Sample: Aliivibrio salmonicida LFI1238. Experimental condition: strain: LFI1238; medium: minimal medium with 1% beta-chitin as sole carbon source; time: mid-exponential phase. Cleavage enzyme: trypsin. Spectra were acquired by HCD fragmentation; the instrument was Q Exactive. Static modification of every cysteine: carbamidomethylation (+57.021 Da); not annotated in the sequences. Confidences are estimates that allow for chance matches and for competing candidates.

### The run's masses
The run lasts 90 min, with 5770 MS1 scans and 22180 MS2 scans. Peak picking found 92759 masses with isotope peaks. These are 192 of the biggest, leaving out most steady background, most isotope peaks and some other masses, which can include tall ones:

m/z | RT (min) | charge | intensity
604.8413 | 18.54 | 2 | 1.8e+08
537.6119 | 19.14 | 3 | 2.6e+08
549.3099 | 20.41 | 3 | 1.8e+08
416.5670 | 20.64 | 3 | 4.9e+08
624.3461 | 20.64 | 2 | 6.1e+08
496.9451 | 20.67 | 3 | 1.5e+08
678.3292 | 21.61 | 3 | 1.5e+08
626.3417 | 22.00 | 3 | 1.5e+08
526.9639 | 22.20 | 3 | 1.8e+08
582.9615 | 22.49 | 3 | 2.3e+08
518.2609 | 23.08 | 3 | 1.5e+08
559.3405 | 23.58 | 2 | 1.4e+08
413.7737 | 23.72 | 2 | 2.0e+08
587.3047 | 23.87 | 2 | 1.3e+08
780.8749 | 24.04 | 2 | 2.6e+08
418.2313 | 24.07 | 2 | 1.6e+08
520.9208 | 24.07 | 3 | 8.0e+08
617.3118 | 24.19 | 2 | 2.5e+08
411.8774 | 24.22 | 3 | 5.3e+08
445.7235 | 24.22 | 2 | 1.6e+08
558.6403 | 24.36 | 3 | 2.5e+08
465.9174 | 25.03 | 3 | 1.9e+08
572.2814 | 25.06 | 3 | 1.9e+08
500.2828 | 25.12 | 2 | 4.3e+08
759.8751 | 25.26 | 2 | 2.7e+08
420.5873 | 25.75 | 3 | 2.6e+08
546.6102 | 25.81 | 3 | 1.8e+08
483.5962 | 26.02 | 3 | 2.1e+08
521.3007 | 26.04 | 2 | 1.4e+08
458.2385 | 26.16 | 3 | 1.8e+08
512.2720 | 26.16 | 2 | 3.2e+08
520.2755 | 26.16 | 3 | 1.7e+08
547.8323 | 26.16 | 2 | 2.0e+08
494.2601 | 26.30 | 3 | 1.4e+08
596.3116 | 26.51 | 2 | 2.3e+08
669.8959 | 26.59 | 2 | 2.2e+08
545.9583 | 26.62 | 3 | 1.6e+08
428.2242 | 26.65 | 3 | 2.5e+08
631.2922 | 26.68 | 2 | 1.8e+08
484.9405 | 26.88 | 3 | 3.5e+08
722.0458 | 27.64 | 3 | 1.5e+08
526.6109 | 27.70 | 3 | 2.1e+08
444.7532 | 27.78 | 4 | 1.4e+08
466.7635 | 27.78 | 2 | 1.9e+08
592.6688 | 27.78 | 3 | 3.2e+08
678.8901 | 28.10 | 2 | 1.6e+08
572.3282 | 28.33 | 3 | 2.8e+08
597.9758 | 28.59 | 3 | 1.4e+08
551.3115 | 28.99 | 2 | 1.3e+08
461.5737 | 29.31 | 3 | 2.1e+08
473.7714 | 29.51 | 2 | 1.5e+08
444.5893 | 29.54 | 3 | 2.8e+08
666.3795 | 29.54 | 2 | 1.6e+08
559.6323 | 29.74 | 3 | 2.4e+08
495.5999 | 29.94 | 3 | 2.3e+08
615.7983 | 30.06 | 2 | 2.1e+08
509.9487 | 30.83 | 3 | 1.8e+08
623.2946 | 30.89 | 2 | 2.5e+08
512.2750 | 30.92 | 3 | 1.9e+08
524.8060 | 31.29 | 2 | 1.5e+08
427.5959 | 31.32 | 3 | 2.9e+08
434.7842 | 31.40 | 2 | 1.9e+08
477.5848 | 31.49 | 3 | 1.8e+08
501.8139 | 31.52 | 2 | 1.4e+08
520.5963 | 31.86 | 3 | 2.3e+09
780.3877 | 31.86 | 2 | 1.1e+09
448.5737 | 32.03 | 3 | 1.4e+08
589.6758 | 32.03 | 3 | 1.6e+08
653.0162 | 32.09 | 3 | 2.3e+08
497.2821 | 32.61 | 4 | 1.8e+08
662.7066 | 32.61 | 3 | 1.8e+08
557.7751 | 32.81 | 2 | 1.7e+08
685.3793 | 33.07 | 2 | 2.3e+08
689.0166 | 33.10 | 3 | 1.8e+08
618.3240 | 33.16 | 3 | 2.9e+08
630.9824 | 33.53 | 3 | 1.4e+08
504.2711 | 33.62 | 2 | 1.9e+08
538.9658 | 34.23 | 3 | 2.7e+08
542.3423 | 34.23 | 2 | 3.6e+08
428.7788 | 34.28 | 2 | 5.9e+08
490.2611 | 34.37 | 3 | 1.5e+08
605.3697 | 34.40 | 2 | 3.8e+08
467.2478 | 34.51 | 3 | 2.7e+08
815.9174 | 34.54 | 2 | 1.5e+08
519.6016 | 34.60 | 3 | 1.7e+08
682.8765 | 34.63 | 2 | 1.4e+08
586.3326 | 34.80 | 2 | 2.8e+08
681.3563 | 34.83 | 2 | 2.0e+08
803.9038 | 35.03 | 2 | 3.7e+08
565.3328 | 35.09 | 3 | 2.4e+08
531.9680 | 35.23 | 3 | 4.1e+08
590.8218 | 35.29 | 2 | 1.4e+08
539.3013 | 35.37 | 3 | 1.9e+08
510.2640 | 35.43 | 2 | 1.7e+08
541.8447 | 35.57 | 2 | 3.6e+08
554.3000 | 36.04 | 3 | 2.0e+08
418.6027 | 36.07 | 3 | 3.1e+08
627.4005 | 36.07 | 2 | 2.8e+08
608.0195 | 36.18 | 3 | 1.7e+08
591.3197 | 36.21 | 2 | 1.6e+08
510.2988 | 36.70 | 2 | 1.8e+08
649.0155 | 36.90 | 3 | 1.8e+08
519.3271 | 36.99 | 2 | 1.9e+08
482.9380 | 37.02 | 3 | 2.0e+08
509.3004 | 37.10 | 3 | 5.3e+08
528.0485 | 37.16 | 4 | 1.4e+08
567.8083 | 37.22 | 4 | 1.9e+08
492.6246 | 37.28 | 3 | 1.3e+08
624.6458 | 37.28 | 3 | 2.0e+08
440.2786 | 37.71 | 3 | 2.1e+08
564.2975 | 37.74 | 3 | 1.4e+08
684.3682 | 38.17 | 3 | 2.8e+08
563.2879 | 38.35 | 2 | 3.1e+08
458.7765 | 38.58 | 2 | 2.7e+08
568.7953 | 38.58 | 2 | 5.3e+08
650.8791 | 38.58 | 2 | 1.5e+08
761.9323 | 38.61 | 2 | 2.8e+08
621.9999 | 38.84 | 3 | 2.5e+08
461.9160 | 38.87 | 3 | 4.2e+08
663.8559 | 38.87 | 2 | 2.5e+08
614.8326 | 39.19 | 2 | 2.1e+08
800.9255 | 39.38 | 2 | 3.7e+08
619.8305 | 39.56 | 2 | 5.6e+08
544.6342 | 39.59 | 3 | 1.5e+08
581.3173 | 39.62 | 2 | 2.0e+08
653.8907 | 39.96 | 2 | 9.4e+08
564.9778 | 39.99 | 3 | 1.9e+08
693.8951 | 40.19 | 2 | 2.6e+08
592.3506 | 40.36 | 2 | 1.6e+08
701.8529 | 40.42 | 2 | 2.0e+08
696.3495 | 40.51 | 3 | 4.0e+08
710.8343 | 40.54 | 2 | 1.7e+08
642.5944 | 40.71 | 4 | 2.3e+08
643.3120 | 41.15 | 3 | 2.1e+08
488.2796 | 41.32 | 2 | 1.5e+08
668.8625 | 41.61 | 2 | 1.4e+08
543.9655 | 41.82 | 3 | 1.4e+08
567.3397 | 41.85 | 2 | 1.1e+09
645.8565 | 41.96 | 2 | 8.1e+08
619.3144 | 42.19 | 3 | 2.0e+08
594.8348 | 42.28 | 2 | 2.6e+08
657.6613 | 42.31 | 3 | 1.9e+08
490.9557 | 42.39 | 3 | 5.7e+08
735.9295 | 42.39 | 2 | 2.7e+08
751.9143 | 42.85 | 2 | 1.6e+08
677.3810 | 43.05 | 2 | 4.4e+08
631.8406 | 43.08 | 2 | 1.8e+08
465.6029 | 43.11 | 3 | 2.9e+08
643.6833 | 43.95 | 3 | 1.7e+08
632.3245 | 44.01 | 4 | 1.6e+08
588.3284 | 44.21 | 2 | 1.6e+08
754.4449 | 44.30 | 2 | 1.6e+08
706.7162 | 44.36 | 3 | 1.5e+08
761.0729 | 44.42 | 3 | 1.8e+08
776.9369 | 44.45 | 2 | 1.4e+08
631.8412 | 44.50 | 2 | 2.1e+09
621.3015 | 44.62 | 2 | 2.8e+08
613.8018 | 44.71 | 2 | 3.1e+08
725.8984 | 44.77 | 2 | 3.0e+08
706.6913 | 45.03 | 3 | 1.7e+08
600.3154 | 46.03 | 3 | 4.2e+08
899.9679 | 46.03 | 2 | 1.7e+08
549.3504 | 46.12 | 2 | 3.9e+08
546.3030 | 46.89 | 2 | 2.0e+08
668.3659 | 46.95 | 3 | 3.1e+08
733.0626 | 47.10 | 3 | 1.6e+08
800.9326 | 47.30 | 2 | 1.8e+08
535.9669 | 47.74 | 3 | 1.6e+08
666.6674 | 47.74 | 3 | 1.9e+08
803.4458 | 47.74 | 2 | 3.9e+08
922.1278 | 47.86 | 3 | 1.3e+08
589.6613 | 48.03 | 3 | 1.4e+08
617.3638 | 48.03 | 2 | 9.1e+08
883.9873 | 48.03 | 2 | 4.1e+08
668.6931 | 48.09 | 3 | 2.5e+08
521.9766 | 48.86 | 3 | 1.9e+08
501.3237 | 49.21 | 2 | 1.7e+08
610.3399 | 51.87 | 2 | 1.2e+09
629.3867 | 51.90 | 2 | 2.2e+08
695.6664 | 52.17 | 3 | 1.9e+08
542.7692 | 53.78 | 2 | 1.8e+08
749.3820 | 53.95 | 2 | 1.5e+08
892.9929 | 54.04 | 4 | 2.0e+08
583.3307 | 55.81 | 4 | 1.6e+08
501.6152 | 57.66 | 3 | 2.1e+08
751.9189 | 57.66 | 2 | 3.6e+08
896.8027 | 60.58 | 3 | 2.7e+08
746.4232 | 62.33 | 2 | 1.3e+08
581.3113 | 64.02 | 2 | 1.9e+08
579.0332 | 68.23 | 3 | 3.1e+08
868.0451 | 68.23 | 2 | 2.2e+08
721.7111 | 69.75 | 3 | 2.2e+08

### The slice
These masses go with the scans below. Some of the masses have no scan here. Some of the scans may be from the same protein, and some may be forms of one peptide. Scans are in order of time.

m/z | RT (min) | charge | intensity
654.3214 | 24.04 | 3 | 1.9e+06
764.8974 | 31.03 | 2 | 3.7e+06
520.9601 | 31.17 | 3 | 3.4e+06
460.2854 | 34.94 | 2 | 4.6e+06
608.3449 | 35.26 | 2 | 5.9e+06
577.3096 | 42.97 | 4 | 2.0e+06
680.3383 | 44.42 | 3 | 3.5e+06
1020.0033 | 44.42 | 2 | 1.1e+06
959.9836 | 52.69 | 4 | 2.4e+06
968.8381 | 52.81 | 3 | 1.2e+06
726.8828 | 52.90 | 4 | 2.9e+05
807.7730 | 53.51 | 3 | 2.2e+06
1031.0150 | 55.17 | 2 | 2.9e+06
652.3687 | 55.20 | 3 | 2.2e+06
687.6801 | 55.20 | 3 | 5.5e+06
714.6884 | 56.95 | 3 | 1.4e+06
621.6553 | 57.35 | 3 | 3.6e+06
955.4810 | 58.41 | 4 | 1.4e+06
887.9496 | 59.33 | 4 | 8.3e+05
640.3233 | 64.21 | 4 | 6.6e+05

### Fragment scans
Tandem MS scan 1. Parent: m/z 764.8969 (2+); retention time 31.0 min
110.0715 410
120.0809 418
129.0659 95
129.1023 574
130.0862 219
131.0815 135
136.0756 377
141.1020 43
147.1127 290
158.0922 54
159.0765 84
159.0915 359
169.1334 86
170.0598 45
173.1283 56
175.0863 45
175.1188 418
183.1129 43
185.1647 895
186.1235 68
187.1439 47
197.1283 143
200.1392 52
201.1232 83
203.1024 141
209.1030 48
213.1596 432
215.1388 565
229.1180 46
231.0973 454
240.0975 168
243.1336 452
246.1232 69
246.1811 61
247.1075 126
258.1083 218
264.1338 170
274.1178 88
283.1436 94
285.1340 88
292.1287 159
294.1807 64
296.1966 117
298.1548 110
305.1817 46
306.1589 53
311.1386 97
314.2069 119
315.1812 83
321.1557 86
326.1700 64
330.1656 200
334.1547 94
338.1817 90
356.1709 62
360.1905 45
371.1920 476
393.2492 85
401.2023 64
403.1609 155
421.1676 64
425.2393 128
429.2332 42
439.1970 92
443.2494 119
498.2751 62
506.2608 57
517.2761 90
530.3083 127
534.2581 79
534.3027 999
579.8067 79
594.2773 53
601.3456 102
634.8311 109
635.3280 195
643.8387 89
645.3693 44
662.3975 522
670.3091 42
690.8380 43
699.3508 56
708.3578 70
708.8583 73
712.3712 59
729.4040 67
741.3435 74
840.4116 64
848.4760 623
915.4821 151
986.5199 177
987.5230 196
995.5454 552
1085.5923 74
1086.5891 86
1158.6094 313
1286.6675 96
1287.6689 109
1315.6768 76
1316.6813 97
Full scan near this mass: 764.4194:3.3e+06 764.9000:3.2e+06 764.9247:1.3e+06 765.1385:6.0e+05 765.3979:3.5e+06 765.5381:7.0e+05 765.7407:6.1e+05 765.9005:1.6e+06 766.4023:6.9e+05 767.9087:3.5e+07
Shortlist:
1. IEQYFWKPVYR, probability 0.90
Protein: NAD-dependent malic enzyme (maeA, B6EK11)
Peak assignments: y4 at 534.3027; y6 at 848.4760; a2 at 215.1388; y7 at 995.5454; y5 at 662.3975; b3 at 371.1920; b2 at 243.1336; y1 at 175.1188; immonium F at 120.0809; immonium Y at 136.0756; immonium W at 159.0915; y8 at 1158.6094; internal-EQ at 258.1083; y9-NH3++ at 635.3280; internal-QY-CO at 264.1338; internal-EQ-H2O at 240.0975; internal-QY at 292.1287; internal-PV at 197.1283; y9 13C at 1287.6689; internal-YF at 311.1386; y9 at 1286.6675; internal-FW at 334.1547; internal-YF-CO at 283.1436; internal-QYF at 439.1970; y2 at 338.1817; y4-NH3 at 517.2761; y9++ at 643.8387; internal-PV-CO at 169.1334; y2-NH3 at 321.1557; internal-WK at 315.1812; b4 at 534.2581; y8++ at 579.8067; y10++ 13C at 708.8583; y10++ at 708.3578; y7++ at 498.2751; a4 at 506.2608; y10-H2O++ at 699.3508; y1-NH3 at 158.0922; internal-FW-CO at 306.1589; internal-PVY at 360.1905; y5-NH3 at 645.3693
Further peaks fit a co-eluting peptide: VITEVAWQAHFVK (2+, m/z 764.42): y1 at 147.1127; b2 at 213.1596; y2 at 246.1811; b3 at 314.2069; y3 at 393.2492; b4 at 443.2494; y4 at 530.3083; y5 at 601.3456; y6 at 729.4040; y7 at 915.4821; y8 at 986.5199; y9 at 1085.5923; y11 at 1315.6768

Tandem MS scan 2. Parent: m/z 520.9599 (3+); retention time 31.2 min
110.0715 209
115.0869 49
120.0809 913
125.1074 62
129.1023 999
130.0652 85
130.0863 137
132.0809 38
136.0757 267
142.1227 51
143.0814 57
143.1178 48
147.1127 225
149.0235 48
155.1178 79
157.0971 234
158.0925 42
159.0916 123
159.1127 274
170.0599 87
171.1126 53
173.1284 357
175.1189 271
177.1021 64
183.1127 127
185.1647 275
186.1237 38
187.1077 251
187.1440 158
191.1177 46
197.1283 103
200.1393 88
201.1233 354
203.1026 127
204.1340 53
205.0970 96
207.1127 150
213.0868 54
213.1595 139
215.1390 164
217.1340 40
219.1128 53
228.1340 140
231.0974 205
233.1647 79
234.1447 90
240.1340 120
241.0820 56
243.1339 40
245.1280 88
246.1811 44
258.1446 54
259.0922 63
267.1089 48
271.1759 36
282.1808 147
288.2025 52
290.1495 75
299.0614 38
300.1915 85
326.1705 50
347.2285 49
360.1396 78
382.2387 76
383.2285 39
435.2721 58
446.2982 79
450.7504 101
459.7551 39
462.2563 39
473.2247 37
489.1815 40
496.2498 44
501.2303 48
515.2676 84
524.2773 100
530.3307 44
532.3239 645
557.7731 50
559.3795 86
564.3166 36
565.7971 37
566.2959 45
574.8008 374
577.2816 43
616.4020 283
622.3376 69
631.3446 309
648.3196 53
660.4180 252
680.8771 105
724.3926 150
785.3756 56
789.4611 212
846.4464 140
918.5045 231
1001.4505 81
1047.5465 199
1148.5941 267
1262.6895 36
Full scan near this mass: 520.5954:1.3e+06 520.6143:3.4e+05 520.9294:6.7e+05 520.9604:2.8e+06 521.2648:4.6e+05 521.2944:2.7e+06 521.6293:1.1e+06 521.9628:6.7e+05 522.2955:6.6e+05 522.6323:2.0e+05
Shortlist:
1. LSVLTEEEKPFLR, probability 0.99
Protein: Phospholipid/glycerol acyltransferase domain-containing protein (VSAL_II0611, B6ERN2)
Peak assignments: immonium F at 120.0809; y4 at 532.3239; y9++ at 574.8008; a2 at 173.1284; b2 at 201.1233; y10++ at 631.3446; internal-VL-CO at 185.1647; internal-SV-CO at 159.1127; y1 at 175.1189; y9 at 1148.5941; y5 at 660.4180; internal-SV at 187.1077; y7 at 918.5045; y6 at 789.4611; internal-TE at 231.0974; y8 at 1047.5465; internal-LT at 215.1390; internal-LT-CO at 187.1440; y12++ at 724.3926; b3-H2O at 282.1808; internal-VL at 213.1595; b2-H2O at 183.1127; internal-TE-CO at 203.1026; internal-EK-H2O at 240.1340; y11++ at 680.8771; internal-LT-H2O at 197.1283; y7-H2O++ at 450.7504; y8++ at 524.2773; internal-PF at 245.1280; b3 at 300.1915; internal-TEE at 360.1396; y10-H2O++ at 622.3376; internal-EE at 259.0922; y3 at 435.2721; internal-EE-H2O at 241.0820; internal-EK at 258.1446; internal-TE-H2O at 213.0868; y2 at 288.2025; y9-H2O++ 13C at 566.2959; y1-NH3 at 158.0925; internal-TEEE at 489.1815; internal-PF-CO at 217.1340; y7++ at 459.7551; internal-LTEE at 473.2247; y9-H2O++ at 565.7971; y2-NH3 at 271.1759
Further peaks fit a co-eluting peptide: GVAAFLSEHADDLSK (3+, m/z 520.59): y1 at 147.1127; b2 at 157.0971; b3 at 228.1340; y2 at 234.1447; y3 at 347.2285; y4 at 462.2563; y5 at 577.2816; y6 at 648.3196; y7 at 785.3756; y9 at 1001.4505

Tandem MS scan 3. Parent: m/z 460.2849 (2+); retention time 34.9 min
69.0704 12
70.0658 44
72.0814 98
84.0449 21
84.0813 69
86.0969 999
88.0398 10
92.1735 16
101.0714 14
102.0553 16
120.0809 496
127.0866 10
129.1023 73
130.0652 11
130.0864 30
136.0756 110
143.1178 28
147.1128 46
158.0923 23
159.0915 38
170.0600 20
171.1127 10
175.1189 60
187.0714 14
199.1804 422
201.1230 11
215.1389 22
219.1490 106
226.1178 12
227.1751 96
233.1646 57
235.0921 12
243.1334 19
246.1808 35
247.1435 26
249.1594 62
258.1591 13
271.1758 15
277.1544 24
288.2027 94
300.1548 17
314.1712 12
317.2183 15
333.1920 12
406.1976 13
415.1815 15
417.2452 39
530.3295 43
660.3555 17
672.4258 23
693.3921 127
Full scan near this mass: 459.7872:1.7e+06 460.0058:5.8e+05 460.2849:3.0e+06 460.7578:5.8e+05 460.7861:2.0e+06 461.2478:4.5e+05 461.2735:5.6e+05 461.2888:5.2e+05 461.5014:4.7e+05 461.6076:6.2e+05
Shortlist:
1. LIYIEIR, probability 0.99
Protein: Type II/IV secretion system protein, ATP binding domain (tadA, B6EQZ6)
Peak assignments: immonium L/I at 86.0969; a2 at 199.1804; y5 at 693.3921; immonium Y at 136.0756; b2 at 227.1751; y2 at 288.2027; internal-IY-CO at 249.1594; y1 at 175.1189; y4 at 530.3295; y3 at 417.2452; internal-IY at 277.1544; y1-NH3 at 158.0923; internal-IE-CO at 215.1389; immonium E-H2O at 84.0449; internal-IE at 243.1334; immonium E at 102.0553; y2-NH3 at 271.1758; internal-YIE at 406.1976

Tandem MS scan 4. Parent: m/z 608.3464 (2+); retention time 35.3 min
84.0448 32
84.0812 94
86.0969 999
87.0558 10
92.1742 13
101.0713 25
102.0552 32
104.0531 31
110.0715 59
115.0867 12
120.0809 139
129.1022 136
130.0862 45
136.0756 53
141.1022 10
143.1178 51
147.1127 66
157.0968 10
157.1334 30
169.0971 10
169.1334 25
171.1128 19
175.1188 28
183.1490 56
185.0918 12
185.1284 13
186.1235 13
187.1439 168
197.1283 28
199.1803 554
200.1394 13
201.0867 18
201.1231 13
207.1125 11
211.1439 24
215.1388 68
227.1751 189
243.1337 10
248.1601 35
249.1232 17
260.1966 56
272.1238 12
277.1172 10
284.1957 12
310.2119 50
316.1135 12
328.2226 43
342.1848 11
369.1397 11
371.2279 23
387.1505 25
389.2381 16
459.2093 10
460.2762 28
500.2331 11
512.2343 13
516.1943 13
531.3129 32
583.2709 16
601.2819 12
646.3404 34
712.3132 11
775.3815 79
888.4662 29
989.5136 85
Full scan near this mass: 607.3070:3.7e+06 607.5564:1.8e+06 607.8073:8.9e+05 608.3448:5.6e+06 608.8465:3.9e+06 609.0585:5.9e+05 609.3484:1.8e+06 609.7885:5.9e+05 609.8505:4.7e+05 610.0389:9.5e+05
Shortlist:
1. IITIEDAAELK, probability 0.99
Protein: Type II/IV secretion system protein, ATP binding domain (tadA, B6EQZ6)
Peak assignments: immonium L/I at 86.0969; a2 at 199.1803; b2 at 227.1751; internal-IT-CO at 187.1439; y1-H2O at 129.1022; immonium K-NH3 at 84.0812; y9 at 989.5136; y7 at 775.3815; internal-IT at 215.1388; y1 at 147.1127; y2 at 260.1966; b3-H2O at 310.2119; y1-NH3 at 130.0862; b3 at 328.2226; y6 at 646.3404; immonium E at 102.0552; immonium E-H2O at 84.0448; y5 at 531.3129; y8 at 888.4662; internal-IT-H2O at 197.1283; y4 at 460.2762; internal-EDAA at 387.1505; y3-H2O at 371.2279; internal-AE at 201.0867; y3 at 389.2381; internal-EDA at 316.1135; internal-AAE at 272.1238; internal-IE at 243.1337; internal-TIED at 459.2093

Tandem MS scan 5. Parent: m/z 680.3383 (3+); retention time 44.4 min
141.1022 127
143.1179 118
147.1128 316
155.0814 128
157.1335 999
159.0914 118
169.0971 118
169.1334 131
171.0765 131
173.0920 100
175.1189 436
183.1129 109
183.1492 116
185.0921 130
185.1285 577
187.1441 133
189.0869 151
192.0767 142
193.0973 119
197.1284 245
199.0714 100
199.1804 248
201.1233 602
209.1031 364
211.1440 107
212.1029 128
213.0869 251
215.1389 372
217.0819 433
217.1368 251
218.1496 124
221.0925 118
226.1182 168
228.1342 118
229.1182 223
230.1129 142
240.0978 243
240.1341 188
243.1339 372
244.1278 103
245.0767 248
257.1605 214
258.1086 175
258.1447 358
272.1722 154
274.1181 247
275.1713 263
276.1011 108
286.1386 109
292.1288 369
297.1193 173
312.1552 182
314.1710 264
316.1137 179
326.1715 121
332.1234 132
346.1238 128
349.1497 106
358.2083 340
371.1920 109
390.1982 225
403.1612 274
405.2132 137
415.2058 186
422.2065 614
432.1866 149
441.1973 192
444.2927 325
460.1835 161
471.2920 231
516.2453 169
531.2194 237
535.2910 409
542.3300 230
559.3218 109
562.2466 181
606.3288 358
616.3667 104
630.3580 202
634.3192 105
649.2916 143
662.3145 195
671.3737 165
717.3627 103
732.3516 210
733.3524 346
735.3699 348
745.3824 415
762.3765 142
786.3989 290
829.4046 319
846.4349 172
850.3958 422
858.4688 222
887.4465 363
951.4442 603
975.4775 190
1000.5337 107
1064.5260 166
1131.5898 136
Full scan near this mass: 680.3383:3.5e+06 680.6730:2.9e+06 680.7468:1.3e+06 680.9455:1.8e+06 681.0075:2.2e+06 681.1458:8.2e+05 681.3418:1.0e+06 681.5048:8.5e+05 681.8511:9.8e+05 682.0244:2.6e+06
Shortlist:
1. AIEQGYALEITDEALM(ox)QK, probability 0.99
Protein: NAD-dependent malic enzyme (maeA, B6EK11)
Peak assignments: a2 at 157.1335; y3 at 422.2065; y8 at 951.4442; b2 at 185.1285; y7 at 850.3958; y4 at 535.2910; internal-GYA at 292.1288; y8-CH4SO at 887.4465; y2-NH3 at 258.1447; y5 at 606.3288; y6 at 735.3699; b7 at 733.3524; y3-CH4SO at 358.2083; b8-NH3 at 829.4046; y1 at 147.1128; y7-CH4SO at 786.3989; b3 at 314.1710; y2 at 275.1713; y4-CH4SO at 471.2920; y5-CH4SO at 542.3300; y2-H2O at 257.1605; b6 at 662.3145; b9 at 975.4775; internal-DEA at 316.1137; b8 at 846.4349; y9 at 1064.5260; y6-CH4SO at 671.3737; internal-GYAL at 405.2132; internal-TDE at 346.1238; internal-IEQ at 371.1920; y9-CH4SO at 1000.5337; internal-QGY at 349.1497; a6 at 634.3192; y6-H2O at 717.3627

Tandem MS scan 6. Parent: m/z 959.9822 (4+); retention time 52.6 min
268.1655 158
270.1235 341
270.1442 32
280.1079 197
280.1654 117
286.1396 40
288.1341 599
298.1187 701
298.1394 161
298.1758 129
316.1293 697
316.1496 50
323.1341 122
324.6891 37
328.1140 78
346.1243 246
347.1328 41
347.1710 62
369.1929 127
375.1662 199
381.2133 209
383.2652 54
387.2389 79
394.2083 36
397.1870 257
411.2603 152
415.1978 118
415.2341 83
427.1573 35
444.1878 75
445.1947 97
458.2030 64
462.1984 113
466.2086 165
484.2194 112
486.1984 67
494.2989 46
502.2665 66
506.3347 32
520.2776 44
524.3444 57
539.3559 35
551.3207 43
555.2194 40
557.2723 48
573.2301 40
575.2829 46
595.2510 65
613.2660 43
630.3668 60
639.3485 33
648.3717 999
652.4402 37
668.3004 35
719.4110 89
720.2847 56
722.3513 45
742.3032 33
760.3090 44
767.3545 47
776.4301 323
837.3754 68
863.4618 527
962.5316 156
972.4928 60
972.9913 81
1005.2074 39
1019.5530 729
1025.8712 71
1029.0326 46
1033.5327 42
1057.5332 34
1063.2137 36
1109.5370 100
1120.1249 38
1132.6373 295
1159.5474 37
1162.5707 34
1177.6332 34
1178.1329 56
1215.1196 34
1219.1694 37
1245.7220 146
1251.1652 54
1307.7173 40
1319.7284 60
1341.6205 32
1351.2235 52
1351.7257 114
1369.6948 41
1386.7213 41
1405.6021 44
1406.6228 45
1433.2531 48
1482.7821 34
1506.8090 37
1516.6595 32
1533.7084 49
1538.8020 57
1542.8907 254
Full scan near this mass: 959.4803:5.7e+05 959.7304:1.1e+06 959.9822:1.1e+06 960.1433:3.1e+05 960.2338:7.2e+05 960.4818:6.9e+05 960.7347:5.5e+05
Shortlist:
1. EWVSEEPNYSLFDVM(ox)HNAKPTVLIGVSGAPGLFSK with an M+2 precursor, probability 0.70
2. EWVSEEPN(deam)YSLFDVM(ox)HNAKPTVLIGVSGAPGLFSK with an M+1 precursor, probability 0.30
Protein: NAD-dependent malic enzyme (maeA, B6EK11)
Peak assignments, assuming the first: y6 at 648.3717; y11 at 1019.5530; b2-H2O at 298.1187; b2 at 316.1293; a2 at 288.1341; y9 at 863.4618; y8 at 776.4301; y12 at 1132.6373; b3-H2O at 397.1870; y16 at 1542.8907; internal-SEE at 346.1243; y3 at 381.2133; internal-PNY at 375.1662; internal-VSE-H2O at 298.1394; internal-PGL at 268.1655; y10 at 962.5316; internal-PTVL at 411.2603; y13 at 1245.7220; internal-PTV at 298.1758; b3 at 415.1978; internal-PTV-H2O at 280.1654; y26++ 13C at 1351.7257; internal-PNYS at 462.1984; b4-H2O at 484.2194; internal-VSEE at 445.1947; y7 at 719.4110; internal-PGLF at 415.2341; internal-SEE-H2O at 328.1140; y29+++ at 1025.8712; internal-PGLFS at 502.2665; y6-H2O at 630.3668; internal-PTVLI at 524.3444; y23++ 13C at 1178.1329; internal-VLIG at 383.2652; y24++ at 1251.1652; y26++ at 1351.2235; internal-VSE at 316.1496; internal-PNYSL at 575.2829; y4 at 494.2989; internal-PNYSLF at 722.3513; b6 at 760.3090; b5-H2O at 613.2660; y5 at 551.3207; y25++ at 1307.7173; y22++ at 1120.1249; y24-CH4SO++ at 1219.1694; y6++ at 324.6891; y23++ at 1177.6332; b6-H2O at 742.3032

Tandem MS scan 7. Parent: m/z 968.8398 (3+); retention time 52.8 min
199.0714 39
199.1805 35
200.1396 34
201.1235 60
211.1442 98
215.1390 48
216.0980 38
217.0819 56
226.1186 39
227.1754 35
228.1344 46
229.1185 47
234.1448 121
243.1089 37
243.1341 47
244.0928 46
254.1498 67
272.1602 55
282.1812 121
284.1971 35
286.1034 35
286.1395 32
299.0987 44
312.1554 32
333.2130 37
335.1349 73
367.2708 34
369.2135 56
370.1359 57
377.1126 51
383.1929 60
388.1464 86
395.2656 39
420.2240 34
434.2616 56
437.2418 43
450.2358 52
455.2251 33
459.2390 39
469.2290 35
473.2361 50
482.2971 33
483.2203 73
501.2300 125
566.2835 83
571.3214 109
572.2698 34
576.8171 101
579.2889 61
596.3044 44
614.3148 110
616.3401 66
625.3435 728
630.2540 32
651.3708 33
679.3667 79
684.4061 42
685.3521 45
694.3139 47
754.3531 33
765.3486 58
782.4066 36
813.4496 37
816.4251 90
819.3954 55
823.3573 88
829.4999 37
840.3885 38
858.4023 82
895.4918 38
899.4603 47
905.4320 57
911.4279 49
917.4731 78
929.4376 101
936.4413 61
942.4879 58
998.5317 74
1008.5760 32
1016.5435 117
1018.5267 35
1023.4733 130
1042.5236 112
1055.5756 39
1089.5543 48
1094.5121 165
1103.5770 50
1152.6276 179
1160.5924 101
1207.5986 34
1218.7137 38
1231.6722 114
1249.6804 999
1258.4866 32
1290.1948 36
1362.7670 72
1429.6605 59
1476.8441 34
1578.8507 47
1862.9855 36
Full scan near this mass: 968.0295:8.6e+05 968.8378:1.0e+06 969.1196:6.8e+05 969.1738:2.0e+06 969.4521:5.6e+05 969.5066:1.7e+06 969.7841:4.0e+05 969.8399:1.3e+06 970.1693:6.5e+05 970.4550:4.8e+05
Shortlist:
1. ALSECSPLAIN(deam)GSGALLPPLEEIHTVSK, probability 0.90
Protein: NAD-dependent malic enzyme (maeA, B6EK11)
Peak assignments: y11 at 1249.6804; y11++ at 625.3435; y10 at 1152.6276; internal-PLA at 282.1812; y2 at 234.1448; y11-H2O at 1231.6722; b10 at 1042.5236; y5 at 571.3214; b9 at 929.4376; y10++ at 576.8171; internal-PL at 211.1442; internal-PPLEE at 566.2835; b8 at 858.4023; internal-PPLEEI at 679.3667; y12 at 1362.7670; b3-H2O at 254.1498; y11-H2O++ at 616.3401; internal-LS at 201.1235; b4-H2O at 383.1929; b15 at 1429.6605; y8 at 942.4879; internal-SE at 217.0819; y4 at 434.2616; internal-SPLA at 369.2135; b3 at 272.1602; internal-SEC at 377.1126; b9-H2O at 911.4279; internal-LE-CO at 215.1390; internal-LE at 243.1341; internal-IN(deam) at 229.1185; internal-PPLE at 437.2418; y6 at 684.4061; internal-SE-H2O at 199.0714; internal-PLAI at 395.2656; y9 at 1055.5756; b8-H2O at 840.3885; internal-SGA at 216.0980; y7 at 813.4496; y3 at 333.2130; y18 at 1862.9855; internal-LL at 227.1754; internal-LL-CO at 199.1805; internal-PLEE at 469.2290; b6-H2O at 630.2540; internal-IN(deam)G at 286.1395

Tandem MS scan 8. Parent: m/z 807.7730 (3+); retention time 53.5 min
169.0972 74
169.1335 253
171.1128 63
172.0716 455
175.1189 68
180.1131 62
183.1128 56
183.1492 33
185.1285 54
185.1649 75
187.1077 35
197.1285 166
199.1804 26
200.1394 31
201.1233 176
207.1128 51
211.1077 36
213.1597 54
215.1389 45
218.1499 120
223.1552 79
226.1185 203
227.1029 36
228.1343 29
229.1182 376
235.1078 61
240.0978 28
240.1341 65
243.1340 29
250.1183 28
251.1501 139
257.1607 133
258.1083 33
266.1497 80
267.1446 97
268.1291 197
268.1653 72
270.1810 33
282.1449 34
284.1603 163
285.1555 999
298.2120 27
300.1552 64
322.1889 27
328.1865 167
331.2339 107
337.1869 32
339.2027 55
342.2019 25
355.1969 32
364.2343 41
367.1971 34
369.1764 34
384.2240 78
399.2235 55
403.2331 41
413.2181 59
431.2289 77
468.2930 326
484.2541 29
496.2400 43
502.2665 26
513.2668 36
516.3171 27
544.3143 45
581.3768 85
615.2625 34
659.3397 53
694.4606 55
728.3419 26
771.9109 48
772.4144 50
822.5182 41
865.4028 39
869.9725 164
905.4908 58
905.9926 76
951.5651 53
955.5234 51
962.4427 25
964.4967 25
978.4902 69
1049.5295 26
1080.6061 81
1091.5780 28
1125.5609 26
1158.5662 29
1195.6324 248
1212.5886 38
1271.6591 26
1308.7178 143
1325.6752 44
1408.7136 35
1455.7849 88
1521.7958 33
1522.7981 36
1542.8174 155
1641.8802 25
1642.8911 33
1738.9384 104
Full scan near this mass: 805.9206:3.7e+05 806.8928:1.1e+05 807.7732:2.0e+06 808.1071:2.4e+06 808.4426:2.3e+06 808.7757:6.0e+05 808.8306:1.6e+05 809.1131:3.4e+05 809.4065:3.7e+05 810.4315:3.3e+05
Shortlist:
1. NGLVEVAPVSFIDEEQLIHIAK, probability 0.99
Protein: Type II/IV secretion system protein, ATP binding domain (tadA, B6EQZ6)
Peak assignments: b3 at 285.1555; b2 at 172.0716; internal-VE at 229.1182; y4 at 468.2930; internal-PV-CO at 169.1335; y10 at 1195.6324; b3-NH3 at 268.1291; y2-NH3 at 201.1233; internal-VEV at 328.1865; internal-PV at 197.1285; y15++ at 869.9725; internal-PVS at 284.1603; y13 at 1542.8174; y11 at 1308.7178; internal-IH at 251.1501; a3 at 257.1607; y2 at 218.1499; y3 at 331.2339; y15 at 1738.9384; b3-H2O at 267.1446; y12 at 1455.7849; y5 at 581.3768; y9 at 1080.6061; internal-PVS-H2O at 266.1497; internal-IH-CO at 223.1552; b4 at 384.2240; internal-PVSF at 431.2289; y16++ 13C at 905.9926; internal-LV-CO at 185.1649; internal-AP at 169.0972; internal-VAP at 268.1653; internal-EVA at 300.1552; internal-GL at 171.1128; internal-SF at 235.1078; y16++ at 905.4908; y6 at 694.4606; internal-GLVE at 399.2235; internal-LV at 213.1597; internal-IA at 185.1285; internal-PVSFID at 659.3397; y8 at 951.5651; internal-SF-CO at 207.1128; y13++ 13C at 772.4144; y13++ at 771.9109; internal-PVSFI at 544.3143; b5-NH3 at 496.2400; internal-LIH at 364.2343; y7 at 822.5182; internal-VE-H2O at 211.1077; b5 at 513.2668; internal-VS at 187.1077; internal-EVA-H2O at 282.1449; b4-NH3 at 367.1971; internal-GLV at 270.1810; internal-EQ at 258.1083; y14 13C at 1642.8911; internal-APVS at 355.1969; y2-H2O at 200.1394; internal-EQ-H2O at 240.0978; internal-HIA at 322.1889; y14 at 1641.8802; internal-LVE at 342.2019

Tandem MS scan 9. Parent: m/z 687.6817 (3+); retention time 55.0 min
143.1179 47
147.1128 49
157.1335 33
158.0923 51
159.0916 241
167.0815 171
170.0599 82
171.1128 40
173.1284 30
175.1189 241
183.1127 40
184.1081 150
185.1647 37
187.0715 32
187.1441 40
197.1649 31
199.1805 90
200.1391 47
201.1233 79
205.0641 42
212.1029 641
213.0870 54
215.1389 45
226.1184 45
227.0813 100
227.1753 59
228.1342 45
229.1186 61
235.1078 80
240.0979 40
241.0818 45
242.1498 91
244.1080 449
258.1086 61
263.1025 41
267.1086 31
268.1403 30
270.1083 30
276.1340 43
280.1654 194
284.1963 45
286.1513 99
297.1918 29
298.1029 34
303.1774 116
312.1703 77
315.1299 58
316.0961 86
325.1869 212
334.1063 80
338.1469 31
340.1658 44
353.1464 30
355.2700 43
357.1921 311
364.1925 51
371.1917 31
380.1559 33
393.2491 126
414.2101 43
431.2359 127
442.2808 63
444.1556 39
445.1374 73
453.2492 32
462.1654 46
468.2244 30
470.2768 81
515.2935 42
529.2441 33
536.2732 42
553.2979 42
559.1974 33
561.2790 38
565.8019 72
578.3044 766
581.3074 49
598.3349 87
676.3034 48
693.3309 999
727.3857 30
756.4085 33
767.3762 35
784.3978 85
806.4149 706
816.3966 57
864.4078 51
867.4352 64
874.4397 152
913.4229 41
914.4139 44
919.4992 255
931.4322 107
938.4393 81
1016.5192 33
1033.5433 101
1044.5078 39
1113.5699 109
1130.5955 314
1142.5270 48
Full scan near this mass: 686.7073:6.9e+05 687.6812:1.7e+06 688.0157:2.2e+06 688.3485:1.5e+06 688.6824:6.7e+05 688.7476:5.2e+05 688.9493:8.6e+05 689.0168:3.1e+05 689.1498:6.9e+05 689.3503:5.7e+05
Shortlist:
1. WGLLQEGM(ox)PNLLDFQQR, probability 0.99
Protein: NAD-dependent malic enzyme (maeA, B6EK11)
Peak assignments: y5 at 693.3309; y4 at 578.3044; y6 at 806.4149; internal-PN at 212.1029; b2 at 244.1080; y9 at 1130.5955; b3 at 357.1921; y7 at 919.4992; immonium W at 159.0916; y1 at 175.1189; internal-PNL at 325.1869; internal-PN-CO at 184.1081; y3 at 431.2359; y2 at 303.1774; y9-NH3 at 1113.5699; b8 at 931.4322; y8 at 1033.5433; y2-NH3 at 286.1513; internal-LQ at 242.1498; internal-LL-CO at 199.1805; b5 at 598.3349; internal-EGM(ox)-H2O at 316.0961; b7 at 784.3978; b4 at 470.2768; internal-DF-CO at 235.1078; internal-EGM(ox) at 334.1063; internal-LD-CO at 201.1233; y9++ at 565.8019; b8-CH4SO at 867.4352; a4 at 442.2808; internal-LD at 229.1186; internal-QE at 258.1086; internal-LL at 227.1753; internal-QEG at 315.1299; y1-NH3 at 158.0923; b5-NH3 at 581.3074; y5-NH3 at 676.3034; b10 at 1142.5270; internal-NL-CO at 200.1391; internal-GL-CO at 143.1179; internal-QEGM(ox) at 462.1654; internal-NL at 228.1342; internal-GLL at 284.1963; b8-NH3 at 914.4139; y3-NH3 at 414.2101; internal-FQ at 276.1340; internal-PNLLD at 553.2979; internal-GM(ox) at 205.0641; internal-DF at 263.1025; b8-H2O at 913.4229; internal-GL at 171.1128; internal-QE-H2O at 240.0979; y4-NH3 at 561.2790; b7-NH3 at 767.3762; a7 at 756.4085; y8-NH3 at 1016.5192; internal-EG at 187.0715; internal-LQE at 371.1917

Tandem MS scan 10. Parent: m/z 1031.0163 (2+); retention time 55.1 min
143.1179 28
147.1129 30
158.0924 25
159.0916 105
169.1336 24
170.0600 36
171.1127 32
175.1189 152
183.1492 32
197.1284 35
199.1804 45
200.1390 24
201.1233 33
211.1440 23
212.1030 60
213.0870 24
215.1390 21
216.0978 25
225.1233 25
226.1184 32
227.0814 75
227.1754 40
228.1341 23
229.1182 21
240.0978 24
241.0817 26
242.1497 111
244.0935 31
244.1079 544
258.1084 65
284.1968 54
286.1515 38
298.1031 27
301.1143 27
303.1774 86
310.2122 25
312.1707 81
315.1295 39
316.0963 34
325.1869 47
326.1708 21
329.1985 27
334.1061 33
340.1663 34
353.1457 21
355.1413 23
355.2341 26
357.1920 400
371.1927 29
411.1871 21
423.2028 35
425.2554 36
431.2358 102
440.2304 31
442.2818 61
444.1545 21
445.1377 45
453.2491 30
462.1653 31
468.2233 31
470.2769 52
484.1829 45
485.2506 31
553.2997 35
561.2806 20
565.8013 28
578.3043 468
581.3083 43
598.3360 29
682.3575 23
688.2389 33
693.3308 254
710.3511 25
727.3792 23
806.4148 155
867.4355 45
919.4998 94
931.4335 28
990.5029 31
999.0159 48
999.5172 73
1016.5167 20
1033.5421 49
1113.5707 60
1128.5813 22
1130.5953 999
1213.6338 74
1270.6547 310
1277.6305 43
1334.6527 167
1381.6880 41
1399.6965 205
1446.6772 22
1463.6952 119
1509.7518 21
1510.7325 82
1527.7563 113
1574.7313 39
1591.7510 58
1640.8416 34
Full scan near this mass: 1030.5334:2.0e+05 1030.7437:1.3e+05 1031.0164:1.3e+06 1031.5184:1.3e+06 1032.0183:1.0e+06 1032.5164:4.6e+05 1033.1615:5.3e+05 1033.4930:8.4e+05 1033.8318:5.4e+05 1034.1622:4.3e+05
Same neutral mass as scan 9, at another charge and at about the same time. Recurring here: scan 9's y3, y4, y5, y6, y7, y8, y9 and y9++.
Shortlist:
1. WGLLQEGM(ox)PNLLDFQQR, probability 0.99
Protein: NAD-dependent malic enzyme (maeA, B6EK11)
Peak assignments: y9 at 1130.5953; b2 at 244.1079; y4 at 578.3043; b3 at 357.1920; y11-CH4SO at 1270.6547; y5 at 693.3308; y12-CH4SO at 1399.6965; y11 at 1334.6527; y6 at 806.4148; y1 at 175.1189; y12 at 1463.6952; y13-CH4SO at 1527.7563; internal-LQ at 242.1497; immonium W at 159.0916; y3 at 431.2358; y7 at 919.4998; y2 at 303.1774; y10-CH4SO at 1213.6338; precursor-CH4SO++ 13C at 999.5172; internal-QE at 258.1084; a4 at 442.2818; internal-PN at 212.1030; y9-NH3 at 1113.5707; y13 at 1591.7510; internal-GLL at 284.1968; b4 at 470.2769; y8 at 1033.5421; precursor-CH4SO++ at 999.0159; internal-PNL at 325.1869; b8-CH4SO at 867.4355; internal-LL-CO at 199.1804; y10 at 1277.6305; b5-NH3 at 581.3083; internal-LL at 227.1754; internal-QEG at 315.1295; y13-NH3 at 1574.7313; y2-NH3 at 286.1515; internal-PNLLD at 553.2997; internal-EGM(ox)-H2O at 316.0963; y14-CH4SO at 1640.8416; internal-EGM(ox) at 334.1061; internal-LD-CO at 201.1233; internal-GL at 171.1127; internal-QEGM(ox) at 462.1653; b5 at 598.3360; internal-LQE at 371.1927; internal-GL-CO at 143.1179; b8 at 931.4335; y9++ at 565.8013; a3 at 329.1985; internal-LLQ at 355.2341; y1-NH3 at 158.0924; b6-NH3 at 710.3511; internal-NL-CO at 200.1390; internal-QE-H2O at 240.0978; b6 at 727.3792; internal-NL at 228.1341; y12-NH3 at 1446.6772; internal-LD at 229.1182; y4-NH3 at 561.2806; y8-NH3 at 1016.5167

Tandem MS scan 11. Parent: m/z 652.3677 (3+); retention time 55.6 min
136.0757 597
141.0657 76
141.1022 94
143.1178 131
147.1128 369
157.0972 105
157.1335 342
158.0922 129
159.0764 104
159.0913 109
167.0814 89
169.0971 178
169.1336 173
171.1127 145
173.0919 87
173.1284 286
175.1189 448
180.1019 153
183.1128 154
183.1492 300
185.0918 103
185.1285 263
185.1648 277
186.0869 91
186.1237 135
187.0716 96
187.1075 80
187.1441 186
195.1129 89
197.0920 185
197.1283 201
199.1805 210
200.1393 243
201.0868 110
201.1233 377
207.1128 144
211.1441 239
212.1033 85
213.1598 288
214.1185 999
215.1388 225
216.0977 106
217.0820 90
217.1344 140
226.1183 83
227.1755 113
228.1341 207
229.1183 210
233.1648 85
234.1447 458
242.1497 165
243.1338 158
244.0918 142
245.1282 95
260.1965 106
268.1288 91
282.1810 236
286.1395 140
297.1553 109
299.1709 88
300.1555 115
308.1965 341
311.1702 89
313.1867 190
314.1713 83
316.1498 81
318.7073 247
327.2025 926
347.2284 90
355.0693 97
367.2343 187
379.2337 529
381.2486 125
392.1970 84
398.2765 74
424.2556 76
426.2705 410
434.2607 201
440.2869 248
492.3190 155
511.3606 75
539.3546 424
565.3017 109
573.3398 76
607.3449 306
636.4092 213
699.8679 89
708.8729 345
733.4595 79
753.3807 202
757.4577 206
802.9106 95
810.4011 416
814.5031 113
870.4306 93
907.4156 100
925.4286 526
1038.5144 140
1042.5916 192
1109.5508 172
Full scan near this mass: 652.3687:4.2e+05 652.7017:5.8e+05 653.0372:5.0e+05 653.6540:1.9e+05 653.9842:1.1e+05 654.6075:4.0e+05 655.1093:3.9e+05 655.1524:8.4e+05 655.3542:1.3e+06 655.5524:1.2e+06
Shortlist:
1. VNIVIPPIAIDGTSMSISK, probability 0.99
Protein: Type II/IV secretion system protein, ATP binding domain (tadA, B6EQZ6)
Peak assignments: b2 at 214.1185; b3 at 327.2025; internal-PPIA at 379.2337; y9 at 925.4286; y2 at 234.1447; b5 at 539.3546; y8 at 810.4011; b4 at 426.2705; y1 at 147.1128; y14++ at 708.8729; internal-IPP at 308.1965; internal-PPIAID at 607.3449; internal-NIVI at 440.2869; internal-PIA at 282.1810; b6 at 636.4092; y7 at 753.3807; y4 at 434.2607; b2-NH3 at 197.0920; y11 at 1109.5508; internal-PPIAI at 492.3190; y10 at 1038.5144; internal-IDG at 286.1395; a2 at 186.1237; internal-AID at 300.1555; y5 at 565.3017; y9-H2O at 907.4156; y3 at 347.2284; y14-H2O++ at 699.8679; b7 at 733.4595; a5 at 511.3606; a4 at 398.2765

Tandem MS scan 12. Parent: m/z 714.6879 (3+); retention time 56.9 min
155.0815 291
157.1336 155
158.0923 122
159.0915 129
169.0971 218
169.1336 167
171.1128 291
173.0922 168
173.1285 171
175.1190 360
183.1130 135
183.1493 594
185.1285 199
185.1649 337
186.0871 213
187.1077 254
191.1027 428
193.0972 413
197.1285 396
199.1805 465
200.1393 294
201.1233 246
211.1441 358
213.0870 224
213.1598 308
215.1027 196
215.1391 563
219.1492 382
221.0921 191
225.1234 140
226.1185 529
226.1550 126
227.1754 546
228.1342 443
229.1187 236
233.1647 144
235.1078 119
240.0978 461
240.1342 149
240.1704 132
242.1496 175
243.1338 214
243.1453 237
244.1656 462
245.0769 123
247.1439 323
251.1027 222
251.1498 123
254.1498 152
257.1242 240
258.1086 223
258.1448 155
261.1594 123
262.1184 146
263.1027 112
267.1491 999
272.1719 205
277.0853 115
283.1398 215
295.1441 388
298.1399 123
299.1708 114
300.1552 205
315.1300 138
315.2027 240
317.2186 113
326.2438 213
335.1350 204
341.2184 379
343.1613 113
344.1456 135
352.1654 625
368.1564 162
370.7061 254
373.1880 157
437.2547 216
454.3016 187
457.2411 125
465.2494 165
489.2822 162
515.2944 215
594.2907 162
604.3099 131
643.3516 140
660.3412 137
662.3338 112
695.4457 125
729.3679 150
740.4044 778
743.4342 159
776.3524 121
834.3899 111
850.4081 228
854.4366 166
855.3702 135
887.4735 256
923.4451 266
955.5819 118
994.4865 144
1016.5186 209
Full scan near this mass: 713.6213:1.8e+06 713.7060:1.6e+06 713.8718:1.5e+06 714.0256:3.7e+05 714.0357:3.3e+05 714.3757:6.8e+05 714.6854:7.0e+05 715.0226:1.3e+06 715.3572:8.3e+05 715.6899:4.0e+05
Shortlist:
1. FFGLEQQLNAAFNKVDETA, probability 0.99
Protein: Type II/IV secretion system protein, ATP binding domain (tadA, B6EQZ6)
Peak assignments: a2 at 267.1491; b3 at 352.1654; y2 at 191.1027; b2 at 295.1441; y8 at 923.4451; b7 at 850.4081; a4 at 437.2547; y2-H2O at 173.0922; b4 at 465.2494; b5 at 594.2907; y9 at 994.4865; y6 at 662.3338

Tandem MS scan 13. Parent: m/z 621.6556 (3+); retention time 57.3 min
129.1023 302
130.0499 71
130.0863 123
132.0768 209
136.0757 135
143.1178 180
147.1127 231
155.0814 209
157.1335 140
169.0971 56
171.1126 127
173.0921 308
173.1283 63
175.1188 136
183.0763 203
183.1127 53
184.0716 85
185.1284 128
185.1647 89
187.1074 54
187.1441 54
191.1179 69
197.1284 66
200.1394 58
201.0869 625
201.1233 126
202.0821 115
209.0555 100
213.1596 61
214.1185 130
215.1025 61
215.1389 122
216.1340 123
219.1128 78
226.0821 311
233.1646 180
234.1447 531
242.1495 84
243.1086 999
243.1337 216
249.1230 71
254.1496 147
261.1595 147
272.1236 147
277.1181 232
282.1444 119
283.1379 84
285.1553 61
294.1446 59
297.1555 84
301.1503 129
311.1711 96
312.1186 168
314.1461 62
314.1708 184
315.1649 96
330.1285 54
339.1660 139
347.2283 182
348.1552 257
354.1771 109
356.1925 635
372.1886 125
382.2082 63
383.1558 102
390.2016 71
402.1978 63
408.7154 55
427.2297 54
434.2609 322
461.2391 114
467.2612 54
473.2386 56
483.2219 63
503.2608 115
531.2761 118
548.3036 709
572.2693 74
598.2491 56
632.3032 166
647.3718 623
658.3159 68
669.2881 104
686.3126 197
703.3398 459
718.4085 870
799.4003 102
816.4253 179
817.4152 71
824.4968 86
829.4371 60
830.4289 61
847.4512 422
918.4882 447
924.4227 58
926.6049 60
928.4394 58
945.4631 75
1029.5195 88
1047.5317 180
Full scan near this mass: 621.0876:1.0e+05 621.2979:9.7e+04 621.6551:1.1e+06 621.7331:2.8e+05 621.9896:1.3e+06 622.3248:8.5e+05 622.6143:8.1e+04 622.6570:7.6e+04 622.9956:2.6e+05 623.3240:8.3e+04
Shortlist:
1. NQIFEALEAEAVNSLSK, probability 0.99
Protein: Type II/IV secretion system protein, ATP binding domain (tadA, B6EQZ6)
Peak assignments: b2 at 243.1086; y7 at 718.4085; y5 at 548.3036; b3 at 356.1925; internal-EA at 201.0869; y6 at 647.3718; y2 at 234.1447; b6 at 703.3398; y9 at 918.4882; y8 at 847.4512; y4 at 434.2609; b2-NH3 at 226.0821; internal-EA-CO at 173.0921; y1-H2O at 129.1023; internal-FEA at 348.1552; internal-FE at 277.1181; y1 at 147.1127; internal-LE at 243.1337; internal-EA-H2O at 183.0763; b6-NH3 at 686.3126; internal-EAL at 314.1708; y3 at 347.2283; internal-AV-CO at 143.1178; y10 at 1047.5317; internal-IF-CO at 233.1646; b7 at 816.4253; internal-EAE-H2O at 312.1186; b5 at 632.3032; internal-AEA at 272.1236; internal-IF at 261.1595; internal-AL-CO at 157.1335; b3-NH3 at 339.1660; internal-VN at 214.1185; internal-VNS at 301.1503; internal-AL at 185.1284; internal-AV at 171.1126; internal-SL at 201.1233; internal-AVNS at 372.1886; y1-NH3 at 130.0863; y2-H2O at 216.1340; internal-LE-CO at 215.1389; y5-NH3 at 531.2761; b4 at 503.2608; internal-NS at 202.0821; internal-IFEA at 461.2391; b7-NH3 at 799.4003; internal-NSL at 315.1649; y10-H2O at 1029.5195; internal-NS-H2O at 184.0716; internal-QI at 242.1495; internal-NSL-H2O at 297.1555; internal-VNS-H2O at 283.1379; b8 at 945.4631; internal-IFE at 390.2016; internal-FE-CO at 249.1230; internal-SL-CO at 173.1283; internal-NSLS at 402.1978; internal-AVN at 285.1553; y8-NH3 at 830.4289; y8-H2O at 829.4371; b8-NH3 at 928.4394; internal-EAE at 330.1285; internal-SL-H2O at 183.1127

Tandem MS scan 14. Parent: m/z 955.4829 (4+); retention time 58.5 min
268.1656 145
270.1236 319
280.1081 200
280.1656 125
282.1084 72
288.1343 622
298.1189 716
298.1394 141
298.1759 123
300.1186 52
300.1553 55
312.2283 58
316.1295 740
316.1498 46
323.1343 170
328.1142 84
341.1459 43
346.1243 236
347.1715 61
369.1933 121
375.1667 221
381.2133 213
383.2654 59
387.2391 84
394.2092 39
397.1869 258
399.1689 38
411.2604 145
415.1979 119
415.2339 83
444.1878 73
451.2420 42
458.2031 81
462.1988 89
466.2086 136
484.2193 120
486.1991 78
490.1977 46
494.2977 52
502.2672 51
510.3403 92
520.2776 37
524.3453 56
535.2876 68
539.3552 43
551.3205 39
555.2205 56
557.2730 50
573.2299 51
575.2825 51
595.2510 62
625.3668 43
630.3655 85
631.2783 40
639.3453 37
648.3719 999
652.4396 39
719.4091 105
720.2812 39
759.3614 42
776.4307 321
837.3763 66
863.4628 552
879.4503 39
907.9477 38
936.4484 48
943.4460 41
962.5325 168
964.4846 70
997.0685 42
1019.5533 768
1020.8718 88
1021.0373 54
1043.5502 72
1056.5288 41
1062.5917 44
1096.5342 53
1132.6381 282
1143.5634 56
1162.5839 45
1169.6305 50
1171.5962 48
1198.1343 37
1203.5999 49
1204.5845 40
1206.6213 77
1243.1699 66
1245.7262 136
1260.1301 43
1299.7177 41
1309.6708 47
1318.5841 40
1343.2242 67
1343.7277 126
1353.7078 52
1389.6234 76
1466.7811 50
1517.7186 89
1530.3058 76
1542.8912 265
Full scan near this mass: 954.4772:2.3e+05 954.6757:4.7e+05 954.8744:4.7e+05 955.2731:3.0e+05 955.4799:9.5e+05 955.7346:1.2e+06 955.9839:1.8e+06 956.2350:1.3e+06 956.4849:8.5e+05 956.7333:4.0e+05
Shortlist:
1. EWVSEEPNYSLFDVMHNAKPTVLIGVSGAPGLFSK, probability 0.99
Protein: NAD-dependent malic enzyme (maeA, B6EK11)
Peak assignments: y6 at 648.3719; y11 at 1019.5533; b2 at 316.1295; b2-H2O at 298.1189; a2 at 288.1343; y9 at 863.4628; y8 at 776.4307; y12 at 1132.6381; y16 at 1542.8912; b3-H2O at 397.1869; internal-SEE at 346.1243; internal-PNY at 375.1667; y3 at 381.2133; internal-EPN-H2O at 323.1343; y10 at 962.5325; internal-PGL at 268.1656; internal-PTVL at 411.2604; internal-VSE-H2O at 298.1394; y13 at 1245.7262; y26++ 13C at 1343.7277; internal-PTV-H2O at 280.1656; internal-PTV at 298.1759; b4-H2O at 484.2193; b3 at 415.1979; y7 at 719.4091; internal-PNYS at 462.1988; y6-H2O at 630.3655; internal-SEE-H2O at 328.1142; internal-PGLF at 415.2339; y29++ at 1530.3058; y26++ at 1343.2242; y24++ at 1243.1699; internal-VLIG at 383.2654; internal-PTVLI at 524.3453; y4 at 494.2977; internal-PNYSL at 575.2825; internal-PGLFS at 502.2672; y23++ at 1169.6305; internal-VSE at 316.1498; y21++ at 1062.5917; internal-EPN at 341.1459; y20++ at 997.0685; internal-HNAK at 451.2420; y25++ at 1299.7177; b5 at 631.2783; y5 at 551.3205

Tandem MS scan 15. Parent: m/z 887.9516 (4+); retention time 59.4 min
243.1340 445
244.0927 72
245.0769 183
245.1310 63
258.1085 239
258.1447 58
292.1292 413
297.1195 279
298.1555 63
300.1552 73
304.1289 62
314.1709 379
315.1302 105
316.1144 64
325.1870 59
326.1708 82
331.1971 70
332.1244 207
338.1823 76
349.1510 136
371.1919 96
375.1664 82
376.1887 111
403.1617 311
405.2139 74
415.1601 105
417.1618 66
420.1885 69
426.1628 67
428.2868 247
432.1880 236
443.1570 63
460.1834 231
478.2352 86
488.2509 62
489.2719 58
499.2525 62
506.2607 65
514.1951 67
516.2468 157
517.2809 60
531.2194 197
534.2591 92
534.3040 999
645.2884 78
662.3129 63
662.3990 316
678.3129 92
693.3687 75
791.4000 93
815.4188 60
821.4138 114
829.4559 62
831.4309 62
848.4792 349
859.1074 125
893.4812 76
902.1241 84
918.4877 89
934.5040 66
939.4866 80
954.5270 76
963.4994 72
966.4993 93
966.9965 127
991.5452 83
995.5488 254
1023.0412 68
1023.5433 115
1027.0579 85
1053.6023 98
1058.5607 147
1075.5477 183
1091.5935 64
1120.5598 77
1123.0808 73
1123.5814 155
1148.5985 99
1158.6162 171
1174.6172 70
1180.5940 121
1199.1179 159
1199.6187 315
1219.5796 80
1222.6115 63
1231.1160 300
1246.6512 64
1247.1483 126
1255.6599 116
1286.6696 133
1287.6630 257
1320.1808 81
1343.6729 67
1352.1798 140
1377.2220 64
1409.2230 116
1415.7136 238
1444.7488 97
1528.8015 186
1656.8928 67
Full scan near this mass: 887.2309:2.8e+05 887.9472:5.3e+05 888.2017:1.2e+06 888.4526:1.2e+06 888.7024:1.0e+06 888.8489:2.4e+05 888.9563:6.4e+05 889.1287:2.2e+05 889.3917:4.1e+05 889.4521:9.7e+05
Against scan 5, the neutral mass is about 1509.78 Da heavier. The peaks in common include scan 5's b3 and b6. Moved by the same mass: that scan's y1 to 1656.8928 (y12 here).
Shortlist:
1. AIEQGYALEITDEALM(ox)QKIEQYFWKPVYR, probability 0.99
Protein: NAD-dependent malic enzyme (maeA, B6EK11)
Peak assignments: y4 at 534.3040; internal-GYA at 292.1292; b3 at 314.1709; y6 at 848.4792; y5 at 662.3990; y19-CH4SO++ 13C at 1199.6187; y19++ at 1231.1160; internal-EQG-H2O at 297.1195; y20++ at 1287.6630; y7 at 995.5488; y10 at 1415.7136; y11 at 1528.8015; y8 at 1158.6162; y19-CH4SO++ at 1199.1179; y17++ 13C at 1123.5814; y16++ at 1058.5607; y21++ at 1352.1798; internal-QGY at 349.1510; y9 at 1286.6696; y14++ 13C at 966.9965; y18++ at 1180.5940; y20-CH4SO++ at 1255.6599; y15++ 13C at 1023.5433; internal-EQG at 315.1302; y18-CH4SO++ at 1148.5985; internal-IEQ at 371.1919; y14++ at 966.4993; internal-IEQY at 534.2591; y21-CH4SO++ at 1320.1808; y22+++ at 939.4866; b6-NH3 at 645.2884; y2 at 338.1823; internal-GYAL at 405.2139; y17++ at 1123.0808; internal-QGYA at 420.1885; y15++ at 1023.0412; y12 at 1656.8928; y21-NH3++ at 1343.6729; internal-TDEA at 417.1618; y14-CH4SO++ at 934.5040; internal-DEA at 316.1144; y19-NH3++ at 1222.6115; b6 at 662.3129; b5 at 499.2525; y4-NH3 at 517.2809

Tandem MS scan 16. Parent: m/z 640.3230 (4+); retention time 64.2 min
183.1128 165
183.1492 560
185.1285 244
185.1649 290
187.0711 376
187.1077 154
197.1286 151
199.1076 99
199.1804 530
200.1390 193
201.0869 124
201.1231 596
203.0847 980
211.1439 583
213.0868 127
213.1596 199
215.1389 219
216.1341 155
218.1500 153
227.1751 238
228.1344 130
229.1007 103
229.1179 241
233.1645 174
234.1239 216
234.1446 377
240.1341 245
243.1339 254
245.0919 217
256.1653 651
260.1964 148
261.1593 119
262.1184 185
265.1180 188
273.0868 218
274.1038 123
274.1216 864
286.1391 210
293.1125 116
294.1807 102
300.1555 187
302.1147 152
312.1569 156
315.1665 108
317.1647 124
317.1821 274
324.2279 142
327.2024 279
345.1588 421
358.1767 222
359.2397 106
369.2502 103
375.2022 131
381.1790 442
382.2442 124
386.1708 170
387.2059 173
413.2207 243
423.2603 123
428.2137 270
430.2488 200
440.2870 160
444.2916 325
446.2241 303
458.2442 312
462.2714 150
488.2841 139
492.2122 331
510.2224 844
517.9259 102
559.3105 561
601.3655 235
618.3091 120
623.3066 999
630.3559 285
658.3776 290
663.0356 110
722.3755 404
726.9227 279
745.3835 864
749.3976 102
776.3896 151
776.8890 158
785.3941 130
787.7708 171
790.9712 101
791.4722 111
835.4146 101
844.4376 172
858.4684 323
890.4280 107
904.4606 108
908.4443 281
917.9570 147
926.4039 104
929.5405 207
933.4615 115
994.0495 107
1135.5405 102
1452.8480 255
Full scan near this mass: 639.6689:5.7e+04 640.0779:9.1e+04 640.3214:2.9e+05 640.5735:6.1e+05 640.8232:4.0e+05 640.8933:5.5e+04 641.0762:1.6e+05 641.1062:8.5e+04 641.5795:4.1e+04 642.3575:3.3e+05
Shortlist: no peptide assigned
Seems to contain ions of: SLNFLEFEKPIAELEAKIEALR (4+, m/z 640.86): b2 at 201.1231; b3 at 315.1665; y3 at 359.2397; y4 at 488.2841; y5 at 601.3655; y8 at 929.5405; y13 at 1452.8480

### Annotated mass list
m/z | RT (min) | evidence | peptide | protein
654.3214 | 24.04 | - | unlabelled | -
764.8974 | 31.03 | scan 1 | IEQYFWKPVYR | maeA
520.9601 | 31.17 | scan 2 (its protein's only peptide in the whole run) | LSVLTEEEKPFLR | Phospholipid/glycerol acyltransferase domain-containing protein (B6ERN2) (rests on one peptide)
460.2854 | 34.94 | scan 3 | LIYIEIR | tadA
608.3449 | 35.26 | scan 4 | IITIEDAAELK | tadA
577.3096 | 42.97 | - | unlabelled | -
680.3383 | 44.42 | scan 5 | AIEQGYALEITDEALM(ox)QK | maeA
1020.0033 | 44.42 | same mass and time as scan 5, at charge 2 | AIEQGYALEITDEALM(ox)QK | maeA
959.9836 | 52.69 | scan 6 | EWVSEEPNYSLFDVM(ox)HNAKPTVLIGVSGAPGLFSK with an M+2 precursor (uncertain) | maeA
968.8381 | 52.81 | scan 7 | ALSECSPLAIN(deam)GSGALLPPLEEIHTVSK | maeA
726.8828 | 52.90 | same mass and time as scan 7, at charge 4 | ALSECSPLAIN(deam)GSGALLPPLEEIHTVSK | maeA
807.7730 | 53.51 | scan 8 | NGLVEVAPVSFIDEEQLIHIAK | tadA
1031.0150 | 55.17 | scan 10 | WGLLQEGM(ox)PNLLDFQQR | maeA
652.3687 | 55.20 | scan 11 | VNIVIPPIAIDGTSMSISK | tadA
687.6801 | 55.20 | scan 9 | WGLLQEGM(ox)PNLLDFQQR | maeA
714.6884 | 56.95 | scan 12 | FFGLEQQLNAAFNKVDETA | tadA
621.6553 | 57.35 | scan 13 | NQIFEALEAEAVNSLSK | tadA
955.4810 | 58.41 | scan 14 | EWVSEEPNYSLFDVMHNAKPTVLIGVSGAPGLFSK | maeA
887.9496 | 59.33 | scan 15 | AIEQGYALEITDEALM(ox)QKIEQYFWKPVYR | maeA
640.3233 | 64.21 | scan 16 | unlabelled | -

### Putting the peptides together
- Scans 1, 5, 6, 7, 9, 10, 14 and 15: 6 peptides of NAD-dependent malic enzyme (maeA, B6EK11). These scans cover residues 335-351, 361-395, 490-517 and 527-555 of its 562 residues.
- Scans 3, 4, 8, 11, 12 and 13: 6 peptides of Type II/IV secretion system protein, ATP binding domain (tadA, B6EQZ6). These scans cover residues 6-29, 98-119, 146-164, 226-236 and 410-428 of its 428 residues.